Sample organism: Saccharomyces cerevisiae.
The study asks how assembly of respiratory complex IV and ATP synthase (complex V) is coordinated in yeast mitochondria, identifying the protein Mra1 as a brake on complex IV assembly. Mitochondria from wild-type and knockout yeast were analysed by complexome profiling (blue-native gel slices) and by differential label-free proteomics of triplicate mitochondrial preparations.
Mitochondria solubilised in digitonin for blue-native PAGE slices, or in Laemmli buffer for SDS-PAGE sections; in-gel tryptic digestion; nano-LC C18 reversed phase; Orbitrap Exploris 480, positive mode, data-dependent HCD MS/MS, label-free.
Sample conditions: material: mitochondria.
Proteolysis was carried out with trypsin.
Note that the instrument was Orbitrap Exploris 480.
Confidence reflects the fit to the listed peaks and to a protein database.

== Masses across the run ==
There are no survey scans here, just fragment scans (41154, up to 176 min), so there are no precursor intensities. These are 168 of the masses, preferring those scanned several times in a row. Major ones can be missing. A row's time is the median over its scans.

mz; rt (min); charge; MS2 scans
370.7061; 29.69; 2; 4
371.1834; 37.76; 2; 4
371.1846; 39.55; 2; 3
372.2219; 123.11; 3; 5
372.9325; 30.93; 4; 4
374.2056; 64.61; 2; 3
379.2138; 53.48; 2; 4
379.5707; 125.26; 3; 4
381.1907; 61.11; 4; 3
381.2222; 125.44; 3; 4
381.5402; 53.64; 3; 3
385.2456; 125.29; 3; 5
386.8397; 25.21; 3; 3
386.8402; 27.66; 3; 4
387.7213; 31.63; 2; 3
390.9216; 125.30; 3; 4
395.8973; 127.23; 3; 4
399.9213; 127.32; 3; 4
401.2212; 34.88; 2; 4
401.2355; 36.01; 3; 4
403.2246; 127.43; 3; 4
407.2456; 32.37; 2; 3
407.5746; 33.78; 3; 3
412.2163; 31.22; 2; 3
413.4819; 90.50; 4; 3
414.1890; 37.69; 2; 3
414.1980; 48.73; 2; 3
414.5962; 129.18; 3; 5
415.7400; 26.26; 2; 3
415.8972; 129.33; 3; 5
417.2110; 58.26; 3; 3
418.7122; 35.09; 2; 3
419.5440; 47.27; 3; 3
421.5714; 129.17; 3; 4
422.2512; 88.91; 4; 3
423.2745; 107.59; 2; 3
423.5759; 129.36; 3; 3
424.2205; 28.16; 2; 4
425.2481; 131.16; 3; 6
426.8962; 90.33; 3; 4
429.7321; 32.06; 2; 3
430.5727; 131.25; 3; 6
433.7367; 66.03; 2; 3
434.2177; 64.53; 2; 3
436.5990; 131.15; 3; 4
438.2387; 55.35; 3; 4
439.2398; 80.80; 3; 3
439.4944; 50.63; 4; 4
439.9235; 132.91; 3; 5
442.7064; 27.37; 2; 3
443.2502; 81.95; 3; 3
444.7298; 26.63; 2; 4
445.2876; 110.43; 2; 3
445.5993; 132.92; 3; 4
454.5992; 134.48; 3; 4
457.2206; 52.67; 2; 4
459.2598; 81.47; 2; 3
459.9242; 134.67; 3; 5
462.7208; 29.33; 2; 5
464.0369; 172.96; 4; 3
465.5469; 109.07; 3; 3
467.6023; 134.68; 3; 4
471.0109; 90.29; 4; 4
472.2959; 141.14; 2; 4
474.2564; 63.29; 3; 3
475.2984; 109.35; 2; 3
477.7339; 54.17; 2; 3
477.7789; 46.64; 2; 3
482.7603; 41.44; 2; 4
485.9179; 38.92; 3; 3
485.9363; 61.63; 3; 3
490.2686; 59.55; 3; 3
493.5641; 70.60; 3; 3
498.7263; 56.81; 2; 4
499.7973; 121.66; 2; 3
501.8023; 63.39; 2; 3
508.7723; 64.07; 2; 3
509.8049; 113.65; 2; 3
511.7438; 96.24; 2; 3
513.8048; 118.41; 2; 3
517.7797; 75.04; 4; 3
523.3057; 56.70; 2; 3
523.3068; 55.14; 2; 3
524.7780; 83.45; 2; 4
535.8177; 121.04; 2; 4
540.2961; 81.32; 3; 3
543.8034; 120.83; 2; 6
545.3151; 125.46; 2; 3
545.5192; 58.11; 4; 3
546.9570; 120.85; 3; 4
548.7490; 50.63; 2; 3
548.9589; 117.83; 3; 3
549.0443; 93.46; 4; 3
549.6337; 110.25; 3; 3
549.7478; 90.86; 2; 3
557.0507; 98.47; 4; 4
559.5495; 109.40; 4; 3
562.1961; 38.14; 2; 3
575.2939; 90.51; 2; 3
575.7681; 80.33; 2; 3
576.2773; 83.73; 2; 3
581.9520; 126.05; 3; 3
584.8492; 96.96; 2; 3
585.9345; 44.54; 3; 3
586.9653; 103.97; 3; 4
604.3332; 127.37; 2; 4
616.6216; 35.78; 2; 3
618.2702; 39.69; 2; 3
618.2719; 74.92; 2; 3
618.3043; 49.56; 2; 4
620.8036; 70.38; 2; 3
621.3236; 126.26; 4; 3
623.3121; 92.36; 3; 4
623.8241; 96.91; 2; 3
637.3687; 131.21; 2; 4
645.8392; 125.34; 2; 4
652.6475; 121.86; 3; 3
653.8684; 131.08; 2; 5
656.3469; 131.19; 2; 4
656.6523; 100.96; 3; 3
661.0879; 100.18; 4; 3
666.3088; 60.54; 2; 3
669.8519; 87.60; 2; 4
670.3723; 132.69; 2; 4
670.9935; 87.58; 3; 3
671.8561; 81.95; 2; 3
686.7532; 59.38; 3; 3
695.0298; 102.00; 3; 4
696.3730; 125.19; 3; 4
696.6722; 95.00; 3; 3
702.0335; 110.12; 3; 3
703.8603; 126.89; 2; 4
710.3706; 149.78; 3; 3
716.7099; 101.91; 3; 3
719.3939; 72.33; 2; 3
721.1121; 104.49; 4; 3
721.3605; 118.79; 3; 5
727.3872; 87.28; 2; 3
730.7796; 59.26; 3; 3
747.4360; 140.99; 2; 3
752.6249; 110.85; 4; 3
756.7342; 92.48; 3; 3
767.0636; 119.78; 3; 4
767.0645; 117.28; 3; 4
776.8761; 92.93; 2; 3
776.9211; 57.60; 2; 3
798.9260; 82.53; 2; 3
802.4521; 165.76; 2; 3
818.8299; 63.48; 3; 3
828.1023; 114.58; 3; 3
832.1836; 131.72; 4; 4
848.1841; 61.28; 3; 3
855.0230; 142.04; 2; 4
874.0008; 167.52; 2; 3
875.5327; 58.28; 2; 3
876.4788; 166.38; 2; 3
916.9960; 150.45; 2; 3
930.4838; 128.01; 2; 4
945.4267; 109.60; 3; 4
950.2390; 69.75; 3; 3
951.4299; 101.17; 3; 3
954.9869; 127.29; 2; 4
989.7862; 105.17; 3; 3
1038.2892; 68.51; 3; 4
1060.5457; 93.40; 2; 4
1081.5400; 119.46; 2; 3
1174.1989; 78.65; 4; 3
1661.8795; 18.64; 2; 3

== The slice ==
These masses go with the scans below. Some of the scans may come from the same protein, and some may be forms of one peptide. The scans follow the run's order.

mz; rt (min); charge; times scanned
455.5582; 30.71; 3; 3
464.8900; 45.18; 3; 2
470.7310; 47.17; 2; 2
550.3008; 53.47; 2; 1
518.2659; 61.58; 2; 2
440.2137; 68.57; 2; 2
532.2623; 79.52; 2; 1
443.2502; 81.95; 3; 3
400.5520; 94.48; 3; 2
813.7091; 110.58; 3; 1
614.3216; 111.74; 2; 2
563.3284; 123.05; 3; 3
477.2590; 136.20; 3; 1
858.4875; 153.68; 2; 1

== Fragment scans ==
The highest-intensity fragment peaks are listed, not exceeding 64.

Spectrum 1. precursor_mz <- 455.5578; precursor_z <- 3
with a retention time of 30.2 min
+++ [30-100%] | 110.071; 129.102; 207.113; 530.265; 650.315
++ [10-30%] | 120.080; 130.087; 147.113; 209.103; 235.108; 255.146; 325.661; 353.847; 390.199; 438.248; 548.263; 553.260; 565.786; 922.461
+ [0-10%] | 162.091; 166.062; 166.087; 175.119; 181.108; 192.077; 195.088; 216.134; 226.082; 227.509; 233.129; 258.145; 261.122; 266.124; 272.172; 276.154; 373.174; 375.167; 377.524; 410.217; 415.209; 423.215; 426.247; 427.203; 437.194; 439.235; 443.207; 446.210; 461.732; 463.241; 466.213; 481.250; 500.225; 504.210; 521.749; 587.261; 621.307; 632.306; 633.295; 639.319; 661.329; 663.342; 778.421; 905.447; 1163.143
Peak identities: y1 +K 147.113; y2 +E 276.154; y3 +N 390.199; y4 +Y 553.260; y5 +P 650.315; y5++ 325.661; y6 +K 778.421; y8 +GS 922.461; y8++ 461.732; y9++ +H 530.265; y9+++ 353.847; y10++ +A 565.786; y10+++ 377.524; y11++ +F 639.319; b2 +SF 235.108; b4 +AH 443.207; b5 +G 500.225; b6 +S 587.261; y1-H2O 129.102; y1-NH3 130.087; y2-H2O 258.145; y3-NH3 373.174; y5-H2O 632.306; y5-NH3 633.295; y8-NH3 905.447; y9-NH3++ 521.749; a2 207.113; a4 415.209; int AH-CO 181.108; int HG 195.088; int AH 209.103; int SK 216.134; int PY-CO 233.129; int PY 261.122; int AHG 266.124; int PYN 375.167; int HGSK 410.217; int PYNE 504.210; H immonium 110.071; F immonium 120.080
Plausible peptides:
1) SFAHGSKPYNEK - 0.99

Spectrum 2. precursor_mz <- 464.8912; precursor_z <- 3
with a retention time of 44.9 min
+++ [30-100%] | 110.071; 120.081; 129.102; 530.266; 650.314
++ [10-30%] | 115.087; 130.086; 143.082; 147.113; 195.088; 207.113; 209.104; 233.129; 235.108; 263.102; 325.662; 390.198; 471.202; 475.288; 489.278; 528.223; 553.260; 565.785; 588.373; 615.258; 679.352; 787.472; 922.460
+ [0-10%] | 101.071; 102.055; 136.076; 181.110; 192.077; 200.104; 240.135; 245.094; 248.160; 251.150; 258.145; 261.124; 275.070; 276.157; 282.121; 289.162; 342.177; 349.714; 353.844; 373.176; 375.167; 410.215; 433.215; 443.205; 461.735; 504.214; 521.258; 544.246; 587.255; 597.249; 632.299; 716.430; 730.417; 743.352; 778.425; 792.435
Compared with scan 1, the neutral mass is about 28.00 Da heavier. Shared peaks include scan 1's y4, y5, y5++, y8, y8++, y9++, y9+++ and y10++. Moved by the same mass: that scan's b2 to 263.102, b4 to 471.202, b5 to 528.223, b6 to 615.258.
Peak identities: y1 +K 147.113; y2 +E 276.157; y3 +N 390.198; y4 +Y 553.260; y5 +P 650.314; y5++ 325.662; y8 +GSK 922.460; y8++ 461.735; y9++ +H 530.266; y9+++ 353.844; y10++ +A 565.785; b2 +[Formyl]-SF 263.102; b4 +AH 471.202; b5 +G 528.223; b6 +S 615.258; b7 +K 743.352; y1-H2O 129.102; y1-NH3 130.086; y2-H2O 258.145; y3-NH3 373.176; y5-H2O 632.299; y9-H2O++ 521.258; b2-H2O 245.094; b6-H2O 597.249; a2 235.108; a4 443.205; a6 587.255; int AH-CO 181.110; int HG 195.088; int AH 209.104; int PY-CO 233.129; int PY 261.124; int HGS 282.121; int PYN 375.167; int HGSK 410.215; int PYNE 504.214; E immonium 102.055; H immonium 110.071; F immonium 120.081; Y immonium 136.076
Plausible peptides:
1) [Formyl]-SFAHGSKPYNEK - 0.85

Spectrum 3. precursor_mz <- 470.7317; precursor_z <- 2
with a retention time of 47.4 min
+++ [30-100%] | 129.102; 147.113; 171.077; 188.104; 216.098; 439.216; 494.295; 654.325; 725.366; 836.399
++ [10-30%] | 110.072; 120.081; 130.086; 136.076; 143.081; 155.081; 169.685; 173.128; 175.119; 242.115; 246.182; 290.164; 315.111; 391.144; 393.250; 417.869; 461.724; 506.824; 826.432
Peak identities: y1 +K 147.113; y2 +V 246.182; y3 +F 393.250; y4 +T 494.295; y5 +C[Carbamidomethyl] 654.325; y6 +A 725.366; b2 +NT 216.098; y1-H2O 129.102; y1-NH3 130.086; a2 188.104; parent-H2O++ 461.724; F immonium 120.081
Plausible peptides:
1) NTAC[Carbamidomethyl]TFVK - 0.99

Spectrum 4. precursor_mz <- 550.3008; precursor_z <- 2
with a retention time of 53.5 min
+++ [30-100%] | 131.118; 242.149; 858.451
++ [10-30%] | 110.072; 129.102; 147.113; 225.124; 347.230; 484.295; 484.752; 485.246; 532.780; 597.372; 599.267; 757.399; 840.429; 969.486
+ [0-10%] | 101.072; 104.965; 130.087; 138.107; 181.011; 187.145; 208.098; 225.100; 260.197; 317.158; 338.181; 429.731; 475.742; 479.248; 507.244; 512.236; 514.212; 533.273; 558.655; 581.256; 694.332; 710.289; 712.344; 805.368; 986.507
Peak identities: y1 +K 147.113; y2 +L 260.197; y3 +S 347.230; y4 +H 484.295; y5 +I 597.372; y6 +C[Carbamidomethyl] 757.399; y7 +T 858.451; y7++ 429.731; y8 +Q 986.507; b2 +LQ 242.149; y1-H2O 129.102; y1-NH3 130.087; y7-H2O 840.429; y8-NH3 969.486; y8-H2O++ 484.752; y8-NH3++ 485.246; b2-NH3 225.124; int HS 225.100; int IHS 338.181; Q immonium 101.072; H immonium 110.072
Plausible peptides:
1) LQTC[Carbamidomethyl]IHSLK - 0.99

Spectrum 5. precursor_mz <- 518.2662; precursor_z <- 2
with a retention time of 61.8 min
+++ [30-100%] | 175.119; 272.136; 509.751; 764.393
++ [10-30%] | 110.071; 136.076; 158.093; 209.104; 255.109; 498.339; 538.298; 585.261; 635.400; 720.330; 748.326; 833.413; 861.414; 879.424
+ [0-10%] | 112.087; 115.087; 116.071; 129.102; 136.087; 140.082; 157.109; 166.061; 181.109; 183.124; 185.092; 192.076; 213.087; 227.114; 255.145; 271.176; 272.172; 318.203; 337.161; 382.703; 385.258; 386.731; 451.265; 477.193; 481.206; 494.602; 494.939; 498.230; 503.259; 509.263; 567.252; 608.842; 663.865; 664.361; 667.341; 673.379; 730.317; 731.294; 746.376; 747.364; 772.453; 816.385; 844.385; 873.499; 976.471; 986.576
Peak identities: y1 +R 175.119; y3 +YL 451.265; y4 +S 538.298; y5 +E 667.341; y6 +P 764.393; y6++ 382.703; y7 +D 879.424; b2 +RD 272.136; b4 +PE 498.230; b5 +S 585.261; b6 +Y 748.326; b7 +L 861.414; y1-H2O 157.109; y1-NH3 158.093; y2-NH3 271.176; y6-H2O 746.376; y6-NH3 747.364; b2-NH3 255.109; b4-NH3 481.206; b5-H2O 567.252; b6-H2O 730.317; b6-NH3 731.294; b7-NH3 844.385; a6 720.330; a7 833.413; parent-H2O++ 509.263; parent-NH3++ 509.751; int DP-CO 185.092; int DP 213.087; R-NH3 immonium 112.087; Y immonium 136.076
Plausible peptides:
1) RDPESYLR - 0.99
Further peaks fit a co-eluting peptide: AHQTELTHHLLPR/3 at m/z 518.28, with b2 209.104; y2 272.172; b3 337.161; y3 385.258; y4 498.339; y5 635.400; y6 772.453; y7 873.499

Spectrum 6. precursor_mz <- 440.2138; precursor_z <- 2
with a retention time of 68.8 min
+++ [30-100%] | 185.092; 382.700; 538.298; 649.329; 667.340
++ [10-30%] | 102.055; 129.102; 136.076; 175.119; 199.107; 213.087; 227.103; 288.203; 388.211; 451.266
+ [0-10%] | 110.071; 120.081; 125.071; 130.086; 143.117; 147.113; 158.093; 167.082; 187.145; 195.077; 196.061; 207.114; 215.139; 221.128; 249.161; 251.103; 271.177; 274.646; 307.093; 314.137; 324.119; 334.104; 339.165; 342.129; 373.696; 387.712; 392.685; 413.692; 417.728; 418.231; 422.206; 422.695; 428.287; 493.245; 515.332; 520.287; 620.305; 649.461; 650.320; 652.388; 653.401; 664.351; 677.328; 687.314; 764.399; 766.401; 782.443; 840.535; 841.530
Against scan 5, the neutral mass is about 156.10 Da lighter. Recurring here: that scan's y1, y3, y4, y5, y6 and y6++. Moved by the same mass: that scan's b4 to 342.129 (b3 here).
Peak identities: y1 +R 175.119; y2 +L 288.203; y3 +Y 451.266; y4 +S 538.298; y5 +E 667.340; y6 +P 764.399; y6++ 382.700; b2 +DP 213.087; b3 +E 342.129; y1-NH3 158.093; y2-NH3 271.177; y4-H2O 520.287; y5-H2O 649.329; y5-NH3 650.320; y6-H2O++ 373.696; b2-H2O 195.077; b3-H2O 324.119; a2 185.092; a3 314.137; int PE-CO 199.107; int PE 227.103; int SY 251.103; E immonium 102.055; Y immonium 136.076
Plausible peptides:
1) DPESYLR - 0.99

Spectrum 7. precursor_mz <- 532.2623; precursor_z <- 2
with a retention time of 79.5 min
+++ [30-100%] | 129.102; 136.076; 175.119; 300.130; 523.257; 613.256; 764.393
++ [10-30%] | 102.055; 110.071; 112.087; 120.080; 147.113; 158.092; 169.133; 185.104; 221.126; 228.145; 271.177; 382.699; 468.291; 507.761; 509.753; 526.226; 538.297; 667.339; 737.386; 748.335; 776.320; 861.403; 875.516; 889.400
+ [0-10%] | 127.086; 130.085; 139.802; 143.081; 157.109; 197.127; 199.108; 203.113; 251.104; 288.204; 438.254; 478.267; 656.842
Compared with scan 5, this peptide measures about 27.99 Da heavier. Shared peaks include that scan's y1, y4, y5, y6 and y6++. Shifted by that mass: scan 5's b2 to 300.130, b4 to 526.226, b5 to 613.256, b6 to 776.320, b7 to 889.400.
Peak identities: y1 +R 175.119; y2 +L 288.204; y4 +SY 538.297; y5 +E 667.339; y6 +P 764.393; y6++ 382.699; b1 +[Formyl]-R 185.104; b2 +D 300.130; b4 +PE 526.226; b5 +S 613.256; b6 +Y 776.320; b7 +L 889.400; y1-NH3 158.092; y2-NH3 271.177; y7-H2O 861.403; a1 157.109; parent-H2O++ 523.257; int SY 251.104; E immonium 102.055; R-NH3 immonium 112.087; Y immonium 136.076
Plausible peptides:
1) [Formyl]-RDPESYLR - 0.80

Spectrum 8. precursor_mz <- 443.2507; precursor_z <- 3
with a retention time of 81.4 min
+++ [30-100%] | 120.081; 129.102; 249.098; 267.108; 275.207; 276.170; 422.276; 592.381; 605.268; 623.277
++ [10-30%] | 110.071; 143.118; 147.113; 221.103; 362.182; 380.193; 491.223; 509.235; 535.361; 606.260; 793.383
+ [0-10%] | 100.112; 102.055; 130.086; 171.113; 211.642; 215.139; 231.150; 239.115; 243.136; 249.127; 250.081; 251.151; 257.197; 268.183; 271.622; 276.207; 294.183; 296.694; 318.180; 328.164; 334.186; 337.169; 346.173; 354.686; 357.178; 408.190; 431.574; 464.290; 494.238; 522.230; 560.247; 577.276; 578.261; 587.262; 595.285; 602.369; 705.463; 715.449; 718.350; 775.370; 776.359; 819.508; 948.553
Peak identities: y1 +K 147.113; y2 +K 275.207; y3 +F 422.276; y3++ 211.642; y4 +I 535.361; y4++ 268.183; y5 +G 592.381; y5++ 296.694; y6 +L 705.463; y7 +N 819.508; y8 +E 948.553; b2 +EH 267.108; b3 +L 380.193; b4 +E 509.235; b5 +N 623.277; b7 +LG 793.383; y1-H2O 129.102; y1-NH3 130.086; y2-H2O 257.197; b2-H2O 249.098; b3-H2O 362.182; b4-H2O 491.223; b5-H2O 605.268; b6-H2O 718.350; b7-H2O 775.370; b7-NH3 776.359; a1 102.055; a2 239.115; a5 595.285; int LG-CO 143.118; int LG 171.113; int LE-CO 215.139; int LE 243.136; int HL 251.151; int FK 276.170; int GIF 318.180; int LEN 357.178; int HLEN 494.238; H immonium 110.071; F immonium 120.081
Plausible peptides:
1) EHLENLGIFKK - 0.99

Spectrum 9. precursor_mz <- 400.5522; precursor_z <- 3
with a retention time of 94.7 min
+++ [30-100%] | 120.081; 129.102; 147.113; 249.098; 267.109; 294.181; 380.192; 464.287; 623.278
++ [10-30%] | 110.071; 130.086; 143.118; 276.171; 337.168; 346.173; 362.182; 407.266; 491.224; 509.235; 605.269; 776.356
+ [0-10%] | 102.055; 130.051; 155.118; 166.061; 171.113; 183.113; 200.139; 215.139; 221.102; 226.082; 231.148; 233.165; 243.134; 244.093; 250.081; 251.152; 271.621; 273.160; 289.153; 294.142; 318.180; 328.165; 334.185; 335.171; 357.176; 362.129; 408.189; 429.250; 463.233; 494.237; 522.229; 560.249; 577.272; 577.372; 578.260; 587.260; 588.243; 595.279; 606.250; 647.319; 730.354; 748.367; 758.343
Against scan 8, the neutral mass is about 128.10 Da lighter. Shared peaks include that scan's b2, b3, b4, b5 and y1. Moved by the same mass: that scan's y3 to 294.181 (y2 here), y4 to 407.266 (y3 here), y5 to 464.287 (y4 here), y6 to 577.372 (y5 here).
Peak identities: y1 +K 147.113; y2 +F 294.181; y3 +I 407.266; y4 +G 464.287; y5 +L 577.372; b2 +EH 267.109; b3 +L 380.192; b4 +E 509.235; b5 +N 623.278; y1-H2O 129.102; y1-NH3 130.086; y2-H2O 276.171; b2-H2O 249.098; b3-H2O 362.182; b4-H2O 491.224; b5-H2O 605.269; b5-NH3 606.250; b7-NH3 776.356; a1 102.055; a5 595.279; int LG-CO 143.118; int LG 171.113; int LE-CO 215.139; int EN-H2O 226.082; int LE 243.134; int EN 244.093; int HL 251.152; int GIF 318.180; int LEN 357.176; int HLEN 494.237; H immonium 110.071; F immonium 120.081
Plausible peptides:
1) EHLENLGIFK - 0.99

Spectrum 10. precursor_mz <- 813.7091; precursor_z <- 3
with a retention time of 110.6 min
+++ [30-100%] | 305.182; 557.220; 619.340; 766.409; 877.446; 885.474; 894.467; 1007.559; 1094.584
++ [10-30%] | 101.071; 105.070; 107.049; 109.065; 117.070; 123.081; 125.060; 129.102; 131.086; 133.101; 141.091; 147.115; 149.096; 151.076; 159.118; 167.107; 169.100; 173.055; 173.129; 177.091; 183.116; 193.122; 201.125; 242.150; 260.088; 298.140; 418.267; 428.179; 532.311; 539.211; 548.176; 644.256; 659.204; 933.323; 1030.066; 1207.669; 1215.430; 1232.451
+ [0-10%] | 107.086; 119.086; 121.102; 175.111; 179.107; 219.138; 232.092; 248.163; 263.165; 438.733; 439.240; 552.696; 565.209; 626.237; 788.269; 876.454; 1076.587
Peak identities: y1 +K 147.115; y2 +T 248.163; y3 +G 305.182; y4 +L 418.267; y5 +N 532.311; y6 +S 619.340; y7 +F 766.409; y8 +Q 894.467; y9 +L 1007.559; y10 +S 1094.584; y11 +L 1207.669; b2 +N[Deamidated]G 173.055; b3 +S 260.088; b5 +PA 428.179; b6 +E 557.220; b7 +S 644.256; b9 +C[Carbamidomethyl]E 933.323; b12 +NGQ 1232.451; y1-H2O 129.102; y4-NH3++ 201.125; y8-H2O 876.454; y8-NH3 877.446; y8-H2O++ 438.733; y10-H2O 1076.587; b6-H2O 539.211; b7-H2O 626.237; b12-NH3 1215.430; a3 232.092; int QL 242.150; int PAE 298.140; Q immonium 101.071
Plausible peptides:
1) N[Deamidated]GSPAESC[Carbamidomethyl]ENGQLSLQFSNLGTK - 0.98

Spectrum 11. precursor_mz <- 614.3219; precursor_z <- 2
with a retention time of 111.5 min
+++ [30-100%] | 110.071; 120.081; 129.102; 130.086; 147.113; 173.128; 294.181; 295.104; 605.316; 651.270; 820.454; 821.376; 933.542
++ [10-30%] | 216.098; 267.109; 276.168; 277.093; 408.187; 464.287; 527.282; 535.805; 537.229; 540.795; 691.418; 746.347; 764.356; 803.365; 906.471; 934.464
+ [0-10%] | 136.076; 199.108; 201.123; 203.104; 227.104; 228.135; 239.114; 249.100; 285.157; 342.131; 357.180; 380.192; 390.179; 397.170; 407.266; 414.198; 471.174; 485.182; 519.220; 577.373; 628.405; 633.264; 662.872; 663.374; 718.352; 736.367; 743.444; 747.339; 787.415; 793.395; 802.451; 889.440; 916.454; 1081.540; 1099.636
Relative to scan 9, this peptide measures about 27.99 Da heavier. Shared peaks include that scan's y1, y2, y3, y4 and y5. Moved by the same mass: scan 9's b2 to 295.104, b3 to 408.187, b4 to 537.229, b5 to 651.270.
Peak identities: y1 +K 147.113; y2 +F 294.181; y3 +I 407.266; y4 +G 464.287; y5 +L 577.373; y6 +N 691.418; y7 +E 820.454; y8 +L 933.542; y9++ +H 535.805; b2 +[Formyl]-EH 295.104; b3 +L 408.187; b4 +E 537.229; b5 +N 651.270; b6 +L 764.356; b7 +G 821.376; b8 +I 934.464; b9 +F 1081.540; y1-H2O 129.102; y1-NH3 130.086; y2-H2O 276.168; y7-H2O 802.451; b2-H2O 277.093; b3-H2O 390.179; b4-H2O 519.220; b5-H2O 633.264; b6-H2O 746.347; b6-NH3 747.339; b7-H2O 803.365; b8-H2O 916.454; a2 267.109; a3 380.192; a6 736.367; a8 906.471; parent-H2O++ 605.316; int NL 228.135; int NLG 285.157; int ENLG 414.198; H immonium 110.071; F immonium 120.081
Plausible peptides:
1) [Formyl]-EHLENLGIFK - 0.85

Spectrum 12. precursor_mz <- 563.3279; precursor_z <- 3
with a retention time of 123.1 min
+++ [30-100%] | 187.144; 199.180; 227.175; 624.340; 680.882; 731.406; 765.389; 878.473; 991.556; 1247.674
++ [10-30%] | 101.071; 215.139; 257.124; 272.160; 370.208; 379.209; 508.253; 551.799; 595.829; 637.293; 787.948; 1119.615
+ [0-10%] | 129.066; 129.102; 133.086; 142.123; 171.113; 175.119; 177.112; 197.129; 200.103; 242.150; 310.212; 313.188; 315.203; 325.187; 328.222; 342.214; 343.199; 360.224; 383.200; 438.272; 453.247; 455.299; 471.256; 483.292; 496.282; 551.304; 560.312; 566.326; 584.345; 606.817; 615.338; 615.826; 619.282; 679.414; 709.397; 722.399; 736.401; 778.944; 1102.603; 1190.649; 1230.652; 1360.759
Peak identities: y1 +R 175.119; y3 +GF 379.209; y4 +E 508.253; y5 +E 637.293; y6 +K 765.389; y6++ 383.200; y7 +L 878.473; y8 +L 991.556; y8++ 496.282; y9 +Q 1119.615; y9++ 560.312; y10 +A 1190.649; y10++ 595.829; y11 +G 1247.674; y11++ 624.340; y12 +I 1360.759; y12++ 680.882; y13++ +T 731.406; y14++ +I 787.948; b2 +II 227.175; b3 +T 328.222; y5-H2O 619.282; y9-H2O++ 551.304; y9-NH3++ 551.799; y11-NH3 1230.652; y11-H2O++ 615.338; y11-NH3++ 615.826; y13-H2O++ 722.399; y14-H2O++ 778.944; b3-H2O 310.212; b7-H2O 679.414; a2 199.180; int GA 129.066; int IG 171.113; int IT-CO 187.144; int IT-H2O 197.129; int AQ 200.103; int IT 215.139; int QL 242.150; int GAQ 257.124; int TIG 272.160; int AQL 313.188; int TIGA 343.199; int IGAQ 370.208; Q immonium 101.071
Plausible peptides:
1) IITIGAQLLKEEGFR - 0.99

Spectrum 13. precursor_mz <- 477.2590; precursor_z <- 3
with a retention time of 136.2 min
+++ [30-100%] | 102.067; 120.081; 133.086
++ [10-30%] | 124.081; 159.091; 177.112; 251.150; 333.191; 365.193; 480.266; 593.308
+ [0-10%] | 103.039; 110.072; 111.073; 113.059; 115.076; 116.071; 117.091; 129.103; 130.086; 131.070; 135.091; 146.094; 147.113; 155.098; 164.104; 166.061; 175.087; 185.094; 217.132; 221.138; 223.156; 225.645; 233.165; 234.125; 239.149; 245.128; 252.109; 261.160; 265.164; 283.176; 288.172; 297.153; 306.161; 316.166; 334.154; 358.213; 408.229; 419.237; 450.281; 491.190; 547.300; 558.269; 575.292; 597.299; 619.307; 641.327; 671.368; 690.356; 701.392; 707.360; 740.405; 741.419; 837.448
Peak identities: y1 +K 147.113; y2 +W 333.191; y3 +F 480.266; y5 +FI 740.405; y6++ +P 419.237; b2 +LH 251.150; b3 +N 365.193; b5 +LD 593.308; b5++ 297.153; b6 +P 690.356; y1-H2O 129.103; y1-NH3 130.086; y2-NH3 316.166; b5-H2O 575.292; a2 223.156; int PFI 358.213; int FIF 408.229; H immonium 110.072; F immonium 120.081; W immonium 159.091
Plausible peptides:
1) LHNLDPFIFWK - 0.99

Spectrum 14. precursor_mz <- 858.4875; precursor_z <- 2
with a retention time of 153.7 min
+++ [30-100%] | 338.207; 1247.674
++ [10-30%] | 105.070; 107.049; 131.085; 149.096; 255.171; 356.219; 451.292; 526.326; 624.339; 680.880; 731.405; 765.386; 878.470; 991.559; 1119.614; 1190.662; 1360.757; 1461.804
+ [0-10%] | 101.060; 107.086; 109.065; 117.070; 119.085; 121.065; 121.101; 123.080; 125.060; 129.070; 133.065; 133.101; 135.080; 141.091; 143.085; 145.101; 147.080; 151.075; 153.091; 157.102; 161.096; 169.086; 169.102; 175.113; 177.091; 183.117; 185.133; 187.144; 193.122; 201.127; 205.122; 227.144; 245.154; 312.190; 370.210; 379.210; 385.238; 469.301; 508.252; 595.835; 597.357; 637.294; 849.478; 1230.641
Against scan 12, this peptide measures about 28.00 Da heavier. Shared peaks include that scan's y9, y10, y10++, y11, y11++, y12, y12++ and y13++. Shifted by that mass: that scan's b2 to 255.171, b3 to 356.219.
Peak identities: y3 +GFR 379.210; y4 +E 508.252; y5 +E 637.294; y6 +K 765.386; y7 +L 878.470; y8 +L 991.559; y9 +Q 1119.614; y10 +A 1190.662; y10++ 595.835; y11 +G 1247.674; y11++ 624.339; y12 +I 1360.757; y12++ 680.880; y13 +T 1461.804; y13++ 731.405; b2 +[Formyl]-II 255.171; b3 +T 356.219; b4 +I 469.301; b5 +G 526.326; b6 +A 597.357; y11-NH3 1230.641; b3-H2O 338.207; b4-H2O 451.292; parent-H2O++ 849.478; int IGAQ 370.210
Plausible peptides:
1) [Formyl]-IITIGAQLLKEEGFR - 0.85

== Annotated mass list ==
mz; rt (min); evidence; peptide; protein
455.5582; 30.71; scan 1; SFAHGSKPYNEK; MRPL15
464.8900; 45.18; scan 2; [Formyl]-SFAHGSKPYNEK; MRPL15
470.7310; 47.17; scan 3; NTAC[Carbamidomethyl]TFVK; MRPL15
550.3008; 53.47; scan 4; LQTC[Carbamidomethyl]IHSLK; MRPL15
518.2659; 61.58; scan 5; RDPESYLR; MRPL15
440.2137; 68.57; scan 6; DPESYLR; MRPL15
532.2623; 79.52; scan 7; [Formyl]-RDPESYLR (uncertain); MRPL15, if the peptide is right
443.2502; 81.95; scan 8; EHLENLGIFKK; SFC1
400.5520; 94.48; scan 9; EHLENLGIFK; SFC1
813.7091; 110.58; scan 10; N[Deamidated]GSPAESC[Carbamidomethyl]ENGQLSLQFSNLGTK; MRPL15
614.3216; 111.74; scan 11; [Formyl]-EHLENLGIFK; SFC1
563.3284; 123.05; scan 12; IITIGAQLLKEEGFR; SFC1
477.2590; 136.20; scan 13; LHNLDPFIFWK; MRPL15
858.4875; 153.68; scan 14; [Formyl]-IITIGAQLLKEEGFR; SFC1

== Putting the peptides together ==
- Scans 1, 2, 3, 4, 5, 6, 10 and 13: 7 peptides of Large ribosomal subunit protein mL57 (MRPL15, P36523). These scans cover residues 43-50, 95-106, 117-148 and 157-175 of its 253 residues. Scan 7 may belong here too.
- Scans 8, 9, 11, 12 and 14: 3 peptides of Succinate/fumarate mitochondrial transporter (SFC1, P33303). These scans cover residues 259-273 and 302-312 of its 322 residues.